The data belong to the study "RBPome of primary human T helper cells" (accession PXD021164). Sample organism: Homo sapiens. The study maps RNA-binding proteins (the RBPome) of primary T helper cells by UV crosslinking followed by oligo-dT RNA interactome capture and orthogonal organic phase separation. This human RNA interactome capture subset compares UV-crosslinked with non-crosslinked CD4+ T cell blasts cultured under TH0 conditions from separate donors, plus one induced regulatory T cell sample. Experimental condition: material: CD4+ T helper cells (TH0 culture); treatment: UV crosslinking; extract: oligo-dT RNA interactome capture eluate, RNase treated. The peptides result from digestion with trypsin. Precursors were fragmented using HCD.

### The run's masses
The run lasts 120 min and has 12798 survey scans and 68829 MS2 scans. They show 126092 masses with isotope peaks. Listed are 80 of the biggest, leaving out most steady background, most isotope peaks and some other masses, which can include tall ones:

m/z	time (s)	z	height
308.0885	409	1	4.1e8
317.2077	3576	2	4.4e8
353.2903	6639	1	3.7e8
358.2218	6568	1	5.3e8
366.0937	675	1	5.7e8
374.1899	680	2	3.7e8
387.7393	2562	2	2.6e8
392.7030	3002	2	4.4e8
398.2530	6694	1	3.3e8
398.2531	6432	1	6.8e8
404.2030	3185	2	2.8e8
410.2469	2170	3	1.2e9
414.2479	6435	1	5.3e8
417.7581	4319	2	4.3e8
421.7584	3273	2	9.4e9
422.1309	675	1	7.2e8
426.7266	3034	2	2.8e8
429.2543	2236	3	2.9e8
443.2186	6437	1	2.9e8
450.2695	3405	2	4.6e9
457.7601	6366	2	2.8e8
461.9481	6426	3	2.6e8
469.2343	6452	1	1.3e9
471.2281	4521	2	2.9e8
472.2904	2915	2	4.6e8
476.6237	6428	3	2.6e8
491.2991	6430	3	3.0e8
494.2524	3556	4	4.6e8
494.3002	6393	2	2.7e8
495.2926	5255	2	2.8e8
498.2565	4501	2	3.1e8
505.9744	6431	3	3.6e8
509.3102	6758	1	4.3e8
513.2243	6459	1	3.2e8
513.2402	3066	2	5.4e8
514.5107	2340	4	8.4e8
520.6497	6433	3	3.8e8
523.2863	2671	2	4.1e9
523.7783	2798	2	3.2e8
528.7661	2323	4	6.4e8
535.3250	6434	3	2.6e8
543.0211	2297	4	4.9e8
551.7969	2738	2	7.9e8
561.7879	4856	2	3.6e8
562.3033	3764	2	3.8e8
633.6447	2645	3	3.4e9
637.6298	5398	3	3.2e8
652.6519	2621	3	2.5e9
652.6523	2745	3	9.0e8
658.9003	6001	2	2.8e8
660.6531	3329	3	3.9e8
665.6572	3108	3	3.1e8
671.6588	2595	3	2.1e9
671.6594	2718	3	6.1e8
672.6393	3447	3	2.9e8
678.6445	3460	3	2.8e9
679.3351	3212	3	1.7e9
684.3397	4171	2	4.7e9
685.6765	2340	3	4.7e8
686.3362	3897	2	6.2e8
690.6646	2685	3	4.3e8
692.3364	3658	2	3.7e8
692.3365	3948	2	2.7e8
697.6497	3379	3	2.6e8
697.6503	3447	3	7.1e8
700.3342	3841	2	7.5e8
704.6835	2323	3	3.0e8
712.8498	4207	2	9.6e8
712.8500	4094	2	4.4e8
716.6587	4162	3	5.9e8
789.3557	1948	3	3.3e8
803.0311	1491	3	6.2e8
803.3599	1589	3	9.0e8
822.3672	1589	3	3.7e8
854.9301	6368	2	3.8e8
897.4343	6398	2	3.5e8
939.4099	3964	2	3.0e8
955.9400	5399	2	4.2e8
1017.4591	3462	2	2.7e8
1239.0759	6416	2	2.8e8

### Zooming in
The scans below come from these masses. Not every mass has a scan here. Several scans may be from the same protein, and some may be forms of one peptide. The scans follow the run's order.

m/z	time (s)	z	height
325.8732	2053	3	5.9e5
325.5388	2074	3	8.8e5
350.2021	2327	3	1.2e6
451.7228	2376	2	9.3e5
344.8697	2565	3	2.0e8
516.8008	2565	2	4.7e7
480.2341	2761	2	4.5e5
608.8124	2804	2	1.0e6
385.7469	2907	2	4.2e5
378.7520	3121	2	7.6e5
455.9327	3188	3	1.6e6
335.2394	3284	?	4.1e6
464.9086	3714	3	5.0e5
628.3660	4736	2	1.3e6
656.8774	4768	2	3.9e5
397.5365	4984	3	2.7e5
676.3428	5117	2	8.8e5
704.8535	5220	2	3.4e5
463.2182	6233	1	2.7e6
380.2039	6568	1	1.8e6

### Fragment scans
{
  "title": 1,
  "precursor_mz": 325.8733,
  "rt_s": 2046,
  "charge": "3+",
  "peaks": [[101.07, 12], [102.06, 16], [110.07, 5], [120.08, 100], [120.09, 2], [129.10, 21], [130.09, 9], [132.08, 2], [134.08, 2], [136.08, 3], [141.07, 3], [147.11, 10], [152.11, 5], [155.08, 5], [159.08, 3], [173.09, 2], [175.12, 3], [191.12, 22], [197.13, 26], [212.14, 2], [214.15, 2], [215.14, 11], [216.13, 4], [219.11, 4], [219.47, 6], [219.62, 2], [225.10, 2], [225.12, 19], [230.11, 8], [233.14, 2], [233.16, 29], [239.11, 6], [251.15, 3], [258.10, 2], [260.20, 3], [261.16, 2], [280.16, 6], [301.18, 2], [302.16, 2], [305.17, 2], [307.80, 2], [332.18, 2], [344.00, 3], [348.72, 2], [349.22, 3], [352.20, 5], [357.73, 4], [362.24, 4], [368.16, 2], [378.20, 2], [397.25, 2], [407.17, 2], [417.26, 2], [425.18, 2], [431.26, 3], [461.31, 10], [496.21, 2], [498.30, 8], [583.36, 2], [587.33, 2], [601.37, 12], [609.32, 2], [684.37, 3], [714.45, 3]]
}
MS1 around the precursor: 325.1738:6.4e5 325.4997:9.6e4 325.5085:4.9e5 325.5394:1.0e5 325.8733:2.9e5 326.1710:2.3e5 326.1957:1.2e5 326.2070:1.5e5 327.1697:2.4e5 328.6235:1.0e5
Interpreted peaks: y(1) 147.11, y(2) 260.20, y(6)^2+ 301.18, y(7) 714.45, y(7)^2+ 357.73, b(2) 261.16, b(4) 431.26, b(6) 601.37, y(1)-H2O 129.10, y(1)-NH3 130.09, y(7)-NH3^2+ 349.22, b(6)-H2O 583.36, a(2) 233.16, Imm-F 120.08
Match: LFIGGLNLK isolated at M+1 [80%]
Protein: RNA-binding motif protein, X-linked-like-3 (RBMXL3, Q8N7X1), if the peptide is right

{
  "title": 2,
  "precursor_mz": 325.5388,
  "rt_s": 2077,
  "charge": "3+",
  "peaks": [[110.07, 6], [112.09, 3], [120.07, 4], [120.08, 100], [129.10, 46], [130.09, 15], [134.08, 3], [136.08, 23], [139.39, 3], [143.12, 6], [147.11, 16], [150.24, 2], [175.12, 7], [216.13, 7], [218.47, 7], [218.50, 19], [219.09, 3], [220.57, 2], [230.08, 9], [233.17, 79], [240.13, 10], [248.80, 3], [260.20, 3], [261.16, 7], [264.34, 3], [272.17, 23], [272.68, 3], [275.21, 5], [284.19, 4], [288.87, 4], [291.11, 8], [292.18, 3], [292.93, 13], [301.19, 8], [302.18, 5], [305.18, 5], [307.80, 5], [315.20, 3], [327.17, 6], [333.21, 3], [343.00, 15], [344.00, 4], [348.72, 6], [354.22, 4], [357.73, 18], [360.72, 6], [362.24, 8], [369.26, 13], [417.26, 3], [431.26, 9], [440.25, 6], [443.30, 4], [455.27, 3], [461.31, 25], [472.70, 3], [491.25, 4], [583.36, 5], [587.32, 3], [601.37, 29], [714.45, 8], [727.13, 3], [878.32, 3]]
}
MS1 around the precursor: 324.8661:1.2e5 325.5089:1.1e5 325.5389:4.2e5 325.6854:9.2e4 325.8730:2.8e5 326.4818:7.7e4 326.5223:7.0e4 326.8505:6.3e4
Interpreted peaks: y(1) 147.11, y(2) 260.20, y(5)^2+ 272.68, y(6)^2+ 301.19, y(7) 714.45, y(7)^2+ 357.73, b(2) 261.16, b(4) 431.26, b(6) 601.37, y(1)-H2O 129.10, y(1)-NH3 130.09, b(6)-H2O 583.36, a(2) 233.17, Imm-F 120.08
Match: LFIGGLNLK [99%]
Protein: RNA-binding motif protein, X-linked-like-3 (RBMXL3, Q8N7X1)

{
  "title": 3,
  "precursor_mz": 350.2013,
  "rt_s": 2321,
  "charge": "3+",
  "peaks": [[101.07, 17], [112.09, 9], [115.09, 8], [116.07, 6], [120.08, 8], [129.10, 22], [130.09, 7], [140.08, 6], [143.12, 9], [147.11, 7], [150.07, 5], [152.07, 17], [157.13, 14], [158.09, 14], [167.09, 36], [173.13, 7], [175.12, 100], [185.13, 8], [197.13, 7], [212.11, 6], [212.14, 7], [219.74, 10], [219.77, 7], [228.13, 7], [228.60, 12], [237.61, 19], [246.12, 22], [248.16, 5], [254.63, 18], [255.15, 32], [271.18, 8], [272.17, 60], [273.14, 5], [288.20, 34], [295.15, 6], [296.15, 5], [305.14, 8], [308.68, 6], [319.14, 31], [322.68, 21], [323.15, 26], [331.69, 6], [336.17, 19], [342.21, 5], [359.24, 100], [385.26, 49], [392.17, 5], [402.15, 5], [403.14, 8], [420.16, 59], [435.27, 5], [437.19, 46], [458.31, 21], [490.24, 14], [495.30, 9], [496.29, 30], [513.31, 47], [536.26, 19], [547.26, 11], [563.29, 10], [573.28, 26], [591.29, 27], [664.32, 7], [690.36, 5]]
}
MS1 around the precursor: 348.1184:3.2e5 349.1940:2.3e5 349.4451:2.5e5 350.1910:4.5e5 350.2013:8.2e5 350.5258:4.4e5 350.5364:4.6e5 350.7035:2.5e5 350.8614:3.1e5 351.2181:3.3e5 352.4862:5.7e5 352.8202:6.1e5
Interpreted peaks: nothing assigned
Match: no confident match

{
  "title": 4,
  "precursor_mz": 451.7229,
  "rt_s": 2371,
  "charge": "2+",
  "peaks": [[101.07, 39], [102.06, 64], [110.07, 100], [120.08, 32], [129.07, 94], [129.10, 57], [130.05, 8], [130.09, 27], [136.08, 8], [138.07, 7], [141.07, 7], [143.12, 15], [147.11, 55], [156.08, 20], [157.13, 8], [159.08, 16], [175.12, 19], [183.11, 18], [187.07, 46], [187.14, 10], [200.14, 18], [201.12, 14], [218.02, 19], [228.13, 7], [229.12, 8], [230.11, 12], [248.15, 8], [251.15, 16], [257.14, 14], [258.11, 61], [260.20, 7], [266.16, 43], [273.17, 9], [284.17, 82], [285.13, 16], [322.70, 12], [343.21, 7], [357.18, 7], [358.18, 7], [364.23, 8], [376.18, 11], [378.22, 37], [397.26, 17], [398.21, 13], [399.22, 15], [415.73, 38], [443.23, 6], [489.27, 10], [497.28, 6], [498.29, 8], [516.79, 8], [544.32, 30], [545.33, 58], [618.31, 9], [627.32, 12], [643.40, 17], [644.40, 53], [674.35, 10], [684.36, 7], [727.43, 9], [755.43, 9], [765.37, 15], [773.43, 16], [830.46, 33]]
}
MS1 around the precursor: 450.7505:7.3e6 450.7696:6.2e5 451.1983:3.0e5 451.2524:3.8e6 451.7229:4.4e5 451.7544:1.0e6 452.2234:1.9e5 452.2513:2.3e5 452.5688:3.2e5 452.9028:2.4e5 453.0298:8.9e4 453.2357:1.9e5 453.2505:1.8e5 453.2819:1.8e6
Interpreted peaks: y(1) 147.11, y(4) 376.18, y(5) 489.27, y(6) 618.31, y(7) 765.37, b(2) 285.13, y(1)-H2O 129.10, y(1)-NH3 130.09, a(2) 257.14, int LGG 228.13, int ELGG 357.18, Imm-E 102.06, Imm-H 110.07, Imm-F 120.08
Match: HFELGGDK [99%]
Protein: Large ribosomal subunit protein eL42 (RPL36A, P83881) (or a close relative)

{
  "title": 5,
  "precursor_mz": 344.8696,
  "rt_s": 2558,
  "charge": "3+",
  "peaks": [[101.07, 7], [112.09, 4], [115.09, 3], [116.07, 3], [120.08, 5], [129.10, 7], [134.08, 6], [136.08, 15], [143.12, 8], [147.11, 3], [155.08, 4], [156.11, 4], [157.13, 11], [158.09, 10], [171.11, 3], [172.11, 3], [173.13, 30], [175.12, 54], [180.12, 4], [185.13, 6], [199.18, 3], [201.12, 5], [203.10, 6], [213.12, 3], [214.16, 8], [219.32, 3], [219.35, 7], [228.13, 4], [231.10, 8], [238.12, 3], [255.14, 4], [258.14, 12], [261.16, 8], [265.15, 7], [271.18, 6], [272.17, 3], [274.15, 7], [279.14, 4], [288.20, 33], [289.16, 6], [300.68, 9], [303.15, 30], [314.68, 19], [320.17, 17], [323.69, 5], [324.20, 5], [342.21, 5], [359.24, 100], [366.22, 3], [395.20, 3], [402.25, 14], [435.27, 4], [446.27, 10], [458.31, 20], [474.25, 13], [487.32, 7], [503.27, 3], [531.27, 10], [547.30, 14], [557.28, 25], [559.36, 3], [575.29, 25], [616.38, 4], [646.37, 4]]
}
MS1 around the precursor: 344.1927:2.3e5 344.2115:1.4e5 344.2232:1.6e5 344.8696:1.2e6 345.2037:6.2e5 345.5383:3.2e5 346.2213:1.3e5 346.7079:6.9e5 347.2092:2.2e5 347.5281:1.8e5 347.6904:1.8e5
Interpreted peaks: y(1) 175.12, y(2) 288.20, y(3) 359.24, y(3)^2+ 180.12, y(4) 458.31, y(5) 559.36, y(6) 616.38, y(8)^2+ 435.27, b(2) 320.17, b(4) 474.25, b(5) 575.29, y(1)-NH3 158.09, y(2)-NH3 271.18, y(3)-NH3 342.21, b(2)-NH3 303.15, b(5)-H2O 557.28, b(5)-H2O^2+ 279.14, a(5) 547.30, int VA-CO 143.12, int PG 155.08, int AL-CO 157.13, int VA 171.11, int TV-CO 173.13, int AL 185.13, int TV 201.12, int GTV 258.14, Imm-R-NH3 112.09, Imm-Y 136.08
Match: YRPGTVALR [99%]
Protein: Histone H3.3 (H3-3A, P84243) (or a close relative)

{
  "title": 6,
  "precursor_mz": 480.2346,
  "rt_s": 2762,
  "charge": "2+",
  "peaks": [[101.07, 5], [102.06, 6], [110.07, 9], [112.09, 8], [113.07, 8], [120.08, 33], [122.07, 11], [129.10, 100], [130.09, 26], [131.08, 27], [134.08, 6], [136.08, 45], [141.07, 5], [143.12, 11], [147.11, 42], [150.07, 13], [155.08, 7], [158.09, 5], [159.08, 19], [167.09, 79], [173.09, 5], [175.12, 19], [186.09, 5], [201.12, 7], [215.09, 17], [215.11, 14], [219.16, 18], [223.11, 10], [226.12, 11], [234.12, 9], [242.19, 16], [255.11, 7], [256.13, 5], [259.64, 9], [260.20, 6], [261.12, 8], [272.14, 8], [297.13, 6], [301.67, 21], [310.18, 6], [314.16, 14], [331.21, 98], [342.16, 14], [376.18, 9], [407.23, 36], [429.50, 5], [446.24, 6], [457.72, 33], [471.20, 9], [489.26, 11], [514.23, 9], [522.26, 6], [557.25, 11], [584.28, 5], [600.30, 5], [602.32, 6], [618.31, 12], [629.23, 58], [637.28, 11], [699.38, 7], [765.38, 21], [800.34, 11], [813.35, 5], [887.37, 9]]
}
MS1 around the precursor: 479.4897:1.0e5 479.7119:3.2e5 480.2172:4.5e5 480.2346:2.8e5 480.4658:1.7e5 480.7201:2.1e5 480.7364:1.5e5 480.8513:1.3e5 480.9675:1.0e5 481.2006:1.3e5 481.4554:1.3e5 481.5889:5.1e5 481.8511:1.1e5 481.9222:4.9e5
Compared with scan 4, this peptide measures about 57.02 Da heavier. Shared peaks include scan 4's y(1), y(4), y(5), y(6) and y(7). Shifted by that mass: that scan's b(2) to 342.16.
Interpreted peaks: y(1) 147.11, y(4) 376.18, y(5) 489.26, y(6) 618.31, y(7) 765.38, b(2) 342.16, b(3) 471.20, b(4) 584.28, b(7) 813.35, y(1)-H2O 129.10, y(1)-NH3 130.09, y(6)-H2O 600.30, a(1) 167.09, Imm-E 102.06, Imm-H 110.07, Imm-F 120.08
Match: H(cam)FELGGDK [80%] or (cam)-HFELGGDK [10%]
Protein: Large ribosomal subunit protein eL42 (RPL36A, P83881) (or a close relative)

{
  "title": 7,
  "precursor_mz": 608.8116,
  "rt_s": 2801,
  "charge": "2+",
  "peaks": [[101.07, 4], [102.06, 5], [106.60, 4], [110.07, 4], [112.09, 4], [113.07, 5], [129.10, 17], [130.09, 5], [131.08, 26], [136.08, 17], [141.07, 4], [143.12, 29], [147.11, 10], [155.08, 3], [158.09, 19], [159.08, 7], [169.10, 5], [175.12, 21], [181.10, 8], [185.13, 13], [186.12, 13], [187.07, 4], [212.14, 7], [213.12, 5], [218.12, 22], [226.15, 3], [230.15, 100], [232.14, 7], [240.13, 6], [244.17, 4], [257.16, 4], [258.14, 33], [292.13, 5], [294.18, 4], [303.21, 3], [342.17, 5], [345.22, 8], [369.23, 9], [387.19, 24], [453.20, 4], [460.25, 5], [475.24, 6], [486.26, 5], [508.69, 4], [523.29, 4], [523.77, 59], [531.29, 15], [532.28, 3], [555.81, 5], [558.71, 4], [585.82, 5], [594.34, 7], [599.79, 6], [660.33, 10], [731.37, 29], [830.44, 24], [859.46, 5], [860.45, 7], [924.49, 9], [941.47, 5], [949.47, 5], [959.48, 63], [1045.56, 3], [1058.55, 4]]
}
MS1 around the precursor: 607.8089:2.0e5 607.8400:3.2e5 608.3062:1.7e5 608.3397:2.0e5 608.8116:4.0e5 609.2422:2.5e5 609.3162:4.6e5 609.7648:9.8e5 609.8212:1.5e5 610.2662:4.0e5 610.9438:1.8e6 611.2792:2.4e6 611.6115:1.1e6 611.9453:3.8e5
Interpreted peaks: y(1) 175.12, y(3) 345.22, y(5) 531.29, y(6) 660.33, y(7) 731.37, y(8) 830.44, y(9) 959.48, y(10) 1058.55, b(1) 159.08, b(2) 258.14, b(3) 387.19, b(4) 486.26, y(1)-NH3 158.09, y(2)-NH3 257.16, y(9)-H2O 941.47, b(2)-H2O 240.13, a(1) 131.08, a(2) 230.15, int EG 187.07, Imm-E 102.06, Imm-R-NH3 112.09
Match: (cam)-TVEVAEGEAVR [80%]
Protein: Protein LYRIC (MTDH, Q86UE4), if the peptide is right

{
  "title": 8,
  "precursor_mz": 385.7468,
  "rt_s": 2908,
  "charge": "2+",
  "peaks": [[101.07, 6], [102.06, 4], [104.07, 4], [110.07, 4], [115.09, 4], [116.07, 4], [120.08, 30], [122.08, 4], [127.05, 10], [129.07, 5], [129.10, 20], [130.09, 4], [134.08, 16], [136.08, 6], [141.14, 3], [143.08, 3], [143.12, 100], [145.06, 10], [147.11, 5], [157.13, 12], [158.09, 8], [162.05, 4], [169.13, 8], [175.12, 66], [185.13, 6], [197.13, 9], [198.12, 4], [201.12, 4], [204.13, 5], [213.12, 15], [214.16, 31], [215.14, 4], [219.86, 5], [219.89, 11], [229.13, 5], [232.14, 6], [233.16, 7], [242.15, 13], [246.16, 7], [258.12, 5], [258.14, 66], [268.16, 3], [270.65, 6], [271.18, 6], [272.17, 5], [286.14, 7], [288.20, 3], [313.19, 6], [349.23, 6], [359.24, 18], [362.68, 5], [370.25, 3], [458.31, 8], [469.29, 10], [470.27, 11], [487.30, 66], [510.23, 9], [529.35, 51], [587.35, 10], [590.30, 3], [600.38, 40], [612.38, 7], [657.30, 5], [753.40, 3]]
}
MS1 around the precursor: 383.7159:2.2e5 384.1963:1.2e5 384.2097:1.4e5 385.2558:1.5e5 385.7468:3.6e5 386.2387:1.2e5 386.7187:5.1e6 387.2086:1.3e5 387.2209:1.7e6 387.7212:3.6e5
Interpreted peaks: y(1) 175.12, y(2) 288.20, y(4) 458.31, y(5) 529.35, y(6) 600.38, b(2) 242.15, b(3) 313.19, y(1)-NH3 158.09, y(2)-NH3 271.18, y(3)-NH3 370.25, a(1) 143.12, a(2) 214.16, int AA-CO 115.09, int AA 143.08
Match: (cam)-LAAAVLR [85%]
Protein: Ankyrin repeat and KH domain-containing protein 1 (ANKHD1, Q8IWZ3)

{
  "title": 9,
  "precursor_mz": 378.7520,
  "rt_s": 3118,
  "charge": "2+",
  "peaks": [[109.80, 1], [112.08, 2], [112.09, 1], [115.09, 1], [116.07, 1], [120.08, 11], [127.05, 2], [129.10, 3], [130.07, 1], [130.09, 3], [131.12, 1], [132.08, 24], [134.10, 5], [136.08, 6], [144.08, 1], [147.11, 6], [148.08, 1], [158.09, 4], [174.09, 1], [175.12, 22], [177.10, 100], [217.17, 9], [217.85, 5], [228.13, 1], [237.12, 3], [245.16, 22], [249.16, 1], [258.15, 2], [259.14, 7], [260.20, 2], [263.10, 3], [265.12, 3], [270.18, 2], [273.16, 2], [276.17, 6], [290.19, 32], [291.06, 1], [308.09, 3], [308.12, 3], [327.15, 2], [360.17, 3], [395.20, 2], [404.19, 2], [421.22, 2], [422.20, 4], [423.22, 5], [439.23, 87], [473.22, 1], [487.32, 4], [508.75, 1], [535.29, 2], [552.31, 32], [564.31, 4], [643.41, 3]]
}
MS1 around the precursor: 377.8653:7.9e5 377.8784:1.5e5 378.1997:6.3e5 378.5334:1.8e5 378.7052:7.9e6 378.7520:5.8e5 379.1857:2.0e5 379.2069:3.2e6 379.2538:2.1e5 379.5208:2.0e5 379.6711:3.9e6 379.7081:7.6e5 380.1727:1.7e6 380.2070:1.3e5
Interpreted peaks: y(1) 147.11, y(2) 260.20, y(4) 487.32, y(6) 643.41, b(3) 270.18, y(1)-H2O 129.10, y(1)-NH3 130.09
Match: LVGNILK [70%] or IVGVLQK [20%]
Protein: Transcription factor HIVEP2 (HIVEP2, P31629), if the peptide is right

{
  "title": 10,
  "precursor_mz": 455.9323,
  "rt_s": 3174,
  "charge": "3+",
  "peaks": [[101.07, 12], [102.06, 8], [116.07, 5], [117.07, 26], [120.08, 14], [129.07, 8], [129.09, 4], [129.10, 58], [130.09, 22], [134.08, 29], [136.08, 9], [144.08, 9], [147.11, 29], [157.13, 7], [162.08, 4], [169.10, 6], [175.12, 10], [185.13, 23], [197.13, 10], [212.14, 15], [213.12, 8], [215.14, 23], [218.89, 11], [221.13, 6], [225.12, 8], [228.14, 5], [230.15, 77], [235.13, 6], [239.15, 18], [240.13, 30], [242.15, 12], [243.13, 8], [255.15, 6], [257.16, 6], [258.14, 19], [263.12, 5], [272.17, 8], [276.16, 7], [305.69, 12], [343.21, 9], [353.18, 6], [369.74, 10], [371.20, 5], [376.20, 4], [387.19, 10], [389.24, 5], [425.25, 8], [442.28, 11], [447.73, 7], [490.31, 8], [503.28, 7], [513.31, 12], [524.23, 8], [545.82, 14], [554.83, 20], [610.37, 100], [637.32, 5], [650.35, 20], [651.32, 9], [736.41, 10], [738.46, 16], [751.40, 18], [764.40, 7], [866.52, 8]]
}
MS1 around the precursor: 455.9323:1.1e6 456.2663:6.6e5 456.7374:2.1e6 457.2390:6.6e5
Interpreted peaks: y(1) 175.12, y(2) 272.17, y(3) 343.21, y(4) 442.28, y(5) 513.31, y(5)^2+ 257.16, y(6) 610.37, y(6)^2+ 305.69, y(7) 738.46, y(7)^2+ 369.74, y(8) 866.52, y(9)^2+ 490.31, y(10)^2+ 554.83, b(2) 258.14, b(3) 387.19, y(2)-NH3 255.15, y(4)-NH3 425.25, y(10)-H2O^2+ 545.82, b(2)-H2O 240.13, a(1) 117.07, a(2) 230.15, int PA 169.10, int LE-CO 215.14, int LE-H2O 225.12, int IQ 242.15, int LE 243.13, int EIQ-H2O 353.18, int EIQ 371.20, Imm-Q 101.07, Imm-E 102.06
Match: (cam)-SLEIQKPAVAPR [65%]
Protein: Protein PRRC2A (PRRC2A, P48634), if the peptide is right

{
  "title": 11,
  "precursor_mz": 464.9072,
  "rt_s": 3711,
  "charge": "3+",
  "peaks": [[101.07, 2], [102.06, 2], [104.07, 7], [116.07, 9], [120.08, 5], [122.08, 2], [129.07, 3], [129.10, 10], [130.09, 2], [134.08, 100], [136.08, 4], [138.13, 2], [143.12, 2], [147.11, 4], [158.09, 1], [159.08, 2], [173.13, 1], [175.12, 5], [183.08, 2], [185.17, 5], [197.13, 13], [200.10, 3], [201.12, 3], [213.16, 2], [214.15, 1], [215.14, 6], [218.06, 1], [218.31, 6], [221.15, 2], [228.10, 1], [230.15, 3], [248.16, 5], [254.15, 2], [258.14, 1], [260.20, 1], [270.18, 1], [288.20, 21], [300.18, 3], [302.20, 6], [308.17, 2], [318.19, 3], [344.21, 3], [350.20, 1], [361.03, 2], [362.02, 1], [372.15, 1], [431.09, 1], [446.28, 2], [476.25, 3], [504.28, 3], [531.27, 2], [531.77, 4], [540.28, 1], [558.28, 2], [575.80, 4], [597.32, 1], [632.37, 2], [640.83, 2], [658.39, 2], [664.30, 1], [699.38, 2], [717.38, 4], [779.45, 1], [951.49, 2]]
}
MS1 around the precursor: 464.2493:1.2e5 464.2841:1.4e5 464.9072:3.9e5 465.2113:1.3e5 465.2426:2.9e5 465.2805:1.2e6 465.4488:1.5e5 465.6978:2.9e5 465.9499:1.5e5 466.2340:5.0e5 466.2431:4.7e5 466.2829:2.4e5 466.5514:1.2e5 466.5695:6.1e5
Interpreted peaks: y(1) 175.12, y(2) 288.20, y(4) 504.28, y(5) 632.37, y(6) 779.45, y(7) 951.49, y(7)^2+ 476.25, y(8)^2+ 540.28, y(9)^2+ 575.80, y(1)-NH3 158.09, y(5)-NH3^2+ 308.17, y(8)-H2O^2+ 531.27, y(8)-NH3^2+ 531.77, a(1) 102.06, a(2) 215.14, int AQD(cam) 372.15, Imm-Q 101.07, Imm-F 120.08
Match: EIAQD(cam)FKTDLR [90%]
Protein: Histone H3.3 (H3-3A, P84243) (or a close relative)

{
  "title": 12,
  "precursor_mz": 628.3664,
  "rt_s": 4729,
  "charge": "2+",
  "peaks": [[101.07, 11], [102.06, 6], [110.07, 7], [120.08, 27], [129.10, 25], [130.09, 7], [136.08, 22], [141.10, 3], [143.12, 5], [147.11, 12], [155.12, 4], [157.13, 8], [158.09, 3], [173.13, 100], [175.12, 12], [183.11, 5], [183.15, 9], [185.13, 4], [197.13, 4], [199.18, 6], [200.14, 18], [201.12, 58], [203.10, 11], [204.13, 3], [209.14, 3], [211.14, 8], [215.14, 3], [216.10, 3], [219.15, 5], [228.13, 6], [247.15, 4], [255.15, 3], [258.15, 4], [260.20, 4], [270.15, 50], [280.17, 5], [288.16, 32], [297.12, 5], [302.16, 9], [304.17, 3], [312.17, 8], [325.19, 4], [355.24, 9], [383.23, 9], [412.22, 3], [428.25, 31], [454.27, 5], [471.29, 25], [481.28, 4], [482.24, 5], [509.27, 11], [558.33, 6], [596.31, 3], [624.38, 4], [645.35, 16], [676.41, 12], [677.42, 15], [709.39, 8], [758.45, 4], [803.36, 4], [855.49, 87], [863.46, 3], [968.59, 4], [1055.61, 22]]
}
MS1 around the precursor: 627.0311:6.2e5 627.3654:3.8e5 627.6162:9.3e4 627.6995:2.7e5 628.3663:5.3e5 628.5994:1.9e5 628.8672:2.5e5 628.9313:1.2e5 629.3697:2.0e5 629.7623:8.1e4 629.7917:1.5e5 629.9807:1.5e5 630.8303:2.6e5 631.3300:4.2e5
Interpreted peaks: y(1) 147.11, y(2) 260.20, y(4) 471.29, y(5) 558.33, y(6) 645.35, y(7) 758.45, y(8) 855.49, y(8)^2+ 428.25, y(9) 968.59, y(10) 1055.61, b(2) 201.12, b(3) 288.16, y(1)-H2O 129.10, y(1)-NH3 130.09, y(4)-NH3 454.27, b(2)-H2O 183.11, b(3)-H2O 270.15, b(4)-H2O 383.23, a(2) 173.13, int LP-CO 183.15, int NI-CO 200.14, int LP 211.14, int NI 228.13, int PNI 325.19, int PLSSPN 596.31
Match: TVSLPLSSPNIK [99%]
Protein: Ankyrin repeat and KH domain-containing protein 1 (ANKHD1, Q8IWZ3)

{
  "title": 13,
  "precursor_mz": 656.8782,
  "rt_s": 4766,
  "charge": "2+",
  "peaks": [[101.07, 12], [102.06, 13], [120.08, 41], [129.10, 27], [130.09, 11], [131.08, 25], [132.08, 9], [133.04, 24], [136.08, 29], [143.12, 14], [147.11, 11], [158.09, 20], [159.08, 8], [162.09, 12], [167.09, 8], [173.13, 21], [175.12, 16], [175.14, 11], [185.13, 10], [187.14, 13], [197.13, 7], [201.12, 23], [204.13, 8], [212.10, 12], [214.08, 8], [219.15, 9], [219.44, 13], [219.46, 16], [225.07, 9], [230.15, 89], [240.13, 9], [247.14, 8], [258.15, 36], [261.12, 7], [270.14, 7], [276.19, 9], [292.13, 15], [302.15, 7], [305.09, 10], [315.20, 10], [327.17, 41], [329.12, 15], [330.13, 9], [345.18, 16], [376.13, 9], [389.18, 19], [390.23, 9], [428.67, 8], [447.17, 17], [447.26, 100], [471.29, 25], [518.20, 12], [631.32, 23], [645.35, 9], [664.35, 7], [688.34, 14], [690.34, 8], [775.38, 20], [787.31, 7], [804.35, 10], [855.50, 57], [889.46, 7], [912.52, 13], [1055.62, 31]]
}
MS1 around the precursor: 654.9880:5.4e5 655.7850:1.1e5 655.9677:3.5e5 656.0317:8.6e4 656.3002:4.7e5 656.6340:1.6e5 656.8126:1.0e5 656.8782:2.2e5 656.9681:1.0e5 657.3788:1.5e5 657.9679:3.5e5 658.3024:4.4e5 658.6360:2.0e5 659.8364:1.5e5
Relative to scan 12, the neutral mass is about 57.02 Da heavier. Shared peaks include scan 12's y(1), y(4), y(6), y(8) and y(10). Moved by the same mass: that scan's b(2) to 258.15, b(3) to 345.18.
Interpreted peaks: y(1) 147.11, y(4) 471.29, y(6) 645.35, y(8) 855.50, y(10) 1055.62, b(1) 159.08, b(2) 258.15, b(3) 345.18, y(1)-H2O 129.10, y(1)-NH3 130.09, b(2)-H2O 240.13, b(3)-H2O 327.17, a(1) 131.08, a(2) 230.15
Match: (cam)-TVSLPLSSPNIK [85%]
Protein: Ankyrin repeat and KH domain-containing protein 1 (ANKHD1, Q8IWZ3)

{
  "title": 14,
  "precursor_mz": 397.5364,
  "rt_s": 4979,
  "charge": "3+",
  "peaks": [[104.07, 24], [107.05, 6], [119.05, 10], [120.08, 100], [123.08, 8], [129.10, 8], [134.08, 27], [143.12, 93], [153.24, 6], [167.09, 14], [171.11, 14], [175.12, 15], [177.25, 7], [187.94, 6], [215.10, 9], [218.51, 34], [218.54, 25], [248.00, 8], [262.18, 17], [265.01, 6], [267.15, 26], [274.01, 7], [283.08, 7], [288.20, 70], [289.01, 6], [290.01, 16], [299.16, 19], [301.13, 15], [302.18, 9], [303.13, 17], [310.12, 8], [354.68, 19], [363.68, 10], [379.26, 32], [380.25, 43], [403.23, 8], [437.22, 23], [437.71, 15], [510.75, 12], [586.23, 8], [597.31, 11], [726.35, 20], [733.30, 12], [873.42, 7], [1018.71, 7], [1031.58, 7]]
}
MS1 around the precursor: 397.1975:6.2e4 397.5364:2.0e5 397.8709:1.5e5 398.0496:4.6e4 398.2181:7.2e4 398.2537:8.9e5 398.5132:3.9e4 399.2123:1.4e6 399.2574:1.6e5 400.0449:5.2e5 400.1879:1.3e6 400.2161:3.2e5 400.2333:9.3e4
Interpreted peaks: y(1) 175.12, y(2) 288.20, y(3) 403.23, y(4) 597.31, y(4)^2+ 299.16, y(5) 726.35, y(5)^2+ 363.68, y(6) 873.42, y(6)^2+ 437.22, y(7)^2+ 510.75, b(2) 171.11, y(5)-H2O^2+ 354.68, a(2) 143.12, int H(cam)D 310.12, int FEH(cam)D 586.23, Imm-F 120.08
Match: GLFFEH(cam)DLR [75%]
Protein: Protein CASC3 (CASC3, O15234), if the peptide is right

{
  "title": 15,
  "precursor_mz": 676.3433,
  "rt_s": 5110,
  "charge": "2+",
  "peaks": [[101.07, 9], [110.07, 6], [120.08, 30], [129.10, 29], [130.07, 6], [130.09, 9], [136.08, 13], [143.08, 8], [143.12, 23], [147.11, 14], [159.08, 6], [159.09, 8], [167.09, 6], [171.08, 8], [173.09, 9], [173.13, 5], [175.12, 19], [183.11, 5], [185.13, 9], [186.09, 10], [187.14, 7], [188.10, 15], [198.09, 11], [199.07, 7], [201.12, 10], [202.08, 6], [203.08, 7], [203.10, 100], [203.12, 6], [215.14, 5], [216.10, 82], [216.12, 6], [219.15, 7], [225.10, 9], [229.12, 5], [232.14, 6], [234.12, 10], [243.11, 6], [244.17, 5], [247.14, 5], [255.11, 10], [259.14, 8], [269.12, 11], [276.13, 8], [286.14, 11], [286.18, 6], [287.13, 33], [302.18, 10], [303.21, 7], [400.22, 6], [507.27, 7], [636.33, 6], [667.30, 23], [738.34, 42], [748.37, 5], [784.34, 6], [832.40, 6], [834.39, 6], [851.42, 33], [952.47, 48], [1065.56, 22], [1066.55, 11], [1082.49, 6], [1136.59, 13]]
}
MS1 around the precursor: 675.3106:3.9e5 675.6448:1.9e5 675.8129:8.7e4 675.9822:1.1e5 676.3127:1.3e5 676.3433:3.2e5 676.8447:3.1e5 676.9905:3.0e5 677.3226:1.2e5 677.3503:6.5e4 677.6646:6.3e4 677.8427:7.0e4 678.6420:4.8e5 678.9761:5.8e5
Interpreted peaks: y(1) 175.12, y(2) 232.14, y(4) 507.27, y(5) 667.30, y(6) 738.34, y(7) 851.42, y(8) 952.47, y(10) 1136.59, b(2) 216.10, b(3) 287.13, b(4) 400.22, y(7)-NH3 834.39, b(2)-H2O 198.09, b(2)-NH3 199.07, b(3)-H2O 269.12, a(2) 188.10, a(3) 259.14, int TA 173.09, int AL 185.13, int QG 186.09, int LT-CO 187.14, int LT 215.14, int FQ 276.13, int TAL 286.18, Imm-Q 101.07, Imm-F 120.08
Match: NTALTLAC(cam)FQGR [99%]
Protein: Ankyrin repeat and KH domain-containing protein 1 (ANKHD1, Q8IWZ3) (or a close relative)

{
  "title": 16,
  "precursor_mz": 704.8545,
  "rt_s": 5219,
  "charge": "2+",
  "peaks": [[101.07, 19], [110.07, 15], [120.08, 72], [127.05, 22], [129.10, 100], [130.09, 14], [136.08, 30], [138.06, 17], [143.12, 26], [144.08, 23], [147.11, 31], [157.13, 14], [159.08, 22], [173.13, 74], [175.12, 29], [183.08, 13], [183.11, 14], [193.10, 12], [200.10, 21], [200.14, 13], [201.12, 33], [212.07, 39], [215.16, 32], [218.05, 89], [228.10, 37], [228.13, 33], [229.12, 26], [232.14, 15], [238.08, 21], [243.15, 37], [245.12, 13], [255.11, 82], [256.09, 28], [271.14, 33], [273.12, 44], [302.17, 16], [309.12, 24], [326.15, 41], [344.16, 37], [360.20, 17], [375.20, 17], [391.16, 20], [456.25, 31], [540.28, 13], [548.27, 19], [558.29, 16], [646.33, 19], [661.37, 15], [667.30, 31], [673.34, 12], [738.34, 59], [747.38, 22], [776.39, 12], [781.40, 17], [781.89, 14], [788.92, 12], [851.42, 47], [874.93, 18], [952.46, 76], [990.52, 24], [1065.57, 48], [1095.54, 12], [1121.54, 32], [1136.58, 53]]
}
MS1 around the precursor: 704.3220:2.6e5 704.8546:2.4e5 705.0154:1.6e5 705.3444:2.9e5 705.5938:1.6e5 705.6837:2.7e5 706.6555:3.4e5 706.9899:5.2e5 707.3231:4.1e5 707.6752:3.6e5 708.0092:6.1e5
Relative to scan 15, the neutral mass is about 57.02 Da heavier. The peaks in common include scan 15's y(1), y(2), y(5), y(6), y(7), y(8) and y(10). Shifted by that mass: scan 15's b(2) to 273.12, b(3) to 344.16.
Interpreted peaks: y(1) 175.12, y(2) 232.14, y(3) 360.20, y(5) 667.30, y(6) 738.34, y(7) 851.42, y(8) 952.46, y(9) 1065.57, y(10) 1136.58, b(2) 273.12, b(3) 344.16, b(5) 558.29, b(2)-H2O 255.11, b(2)-NH3 256.09, b(3)-H2O 326.15, b(5)-H2O 540.28, a(1) 144.08, a(2) 245.12, Imm-Q 101.07, Imm-F 120.08
Match: (cam)-NTALTLAC(cam)FQGR [70%]
Protein: Ankyrin repeat and KH domain-containing protein 1 (ANKHD1, Q8IWZ3) (or a close relative), if the peptide is right

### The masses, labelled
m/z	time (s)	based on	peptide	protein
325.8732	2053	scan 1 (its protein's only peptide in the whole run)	LFIGGLNLK isolated at M+1 (uncertain)	RBMXL3, if the peptide is right (rests on one peptide)
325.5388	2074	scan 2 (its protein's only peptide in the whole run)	LFIGGLNLK	RBMXL3 (rests on one peptide)
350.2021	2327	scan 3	unknown	-
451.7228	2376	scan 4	HFELGGDK	RPL36A (or a close relative)
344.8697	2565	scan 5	YRPGTVALR	H3-3A (or a close relative)
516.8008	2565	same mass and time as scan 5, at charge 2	YRPGTVALR	H3-3A (or a close relative)
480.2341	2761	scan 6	H(cam)FELGGDK (site uncertain)	RPL36A (or a close relative)
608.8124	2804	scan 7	(cam)-TVEVAEGEAVR (uncertain)	MTDH, if the peptide is right
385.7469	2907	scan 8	(cam)-LAAAVLR	ANKHD1
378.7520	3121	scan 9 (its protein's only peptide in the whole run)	LVGNILK (uncertain)	HIVEP2, if the peptide is right (rests on one peptide)
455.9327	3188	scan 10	(cam)-SLEIQKPAVAPR (uncertain)	PRRC2A, if the peptide is right
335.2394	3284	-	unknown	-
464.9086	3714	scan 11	EIAQD(cam)FKTDLR	H3-3A (or a close relative)
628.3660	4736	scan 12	TVSLPLSSPNIK	ANKHD1
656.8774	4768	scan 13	(cam)-TVSLPLSSPNIK	ANKHD1
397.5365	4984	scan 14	GLFFEH(cam)DLR (uncertain)	CASC3, if the peptide is right
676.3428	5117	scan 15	NTALTLAC(cam)FQGR	ANKHD1 (or a close relative)
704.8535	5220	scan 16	(cam)-NTALTLAC(cam)FQGR (uncertain)	ANKHD1 (or a close relative), if the peptide is right
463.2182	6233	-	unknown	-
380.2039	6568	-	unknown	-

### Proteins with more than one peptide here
- Scans 5 and 11: 2 peptides of Histone H3.3 (H3-3A, P84243). These scans cover residues 42-50 and 74-84 of its 136 residues. Each could also come from a close relative.
- Scans 8, 12, 13 and 15: 3 peptides of Ankyrin repeat and KH domain-containing protein 1 (ANKHD1, Q8IWZ3). These scans cover residues 79-85, 1225-1236 and 1663-1674 of its 2542 residues. 1 of the peptides could also come from a close relative. Scan 16 may belong here too.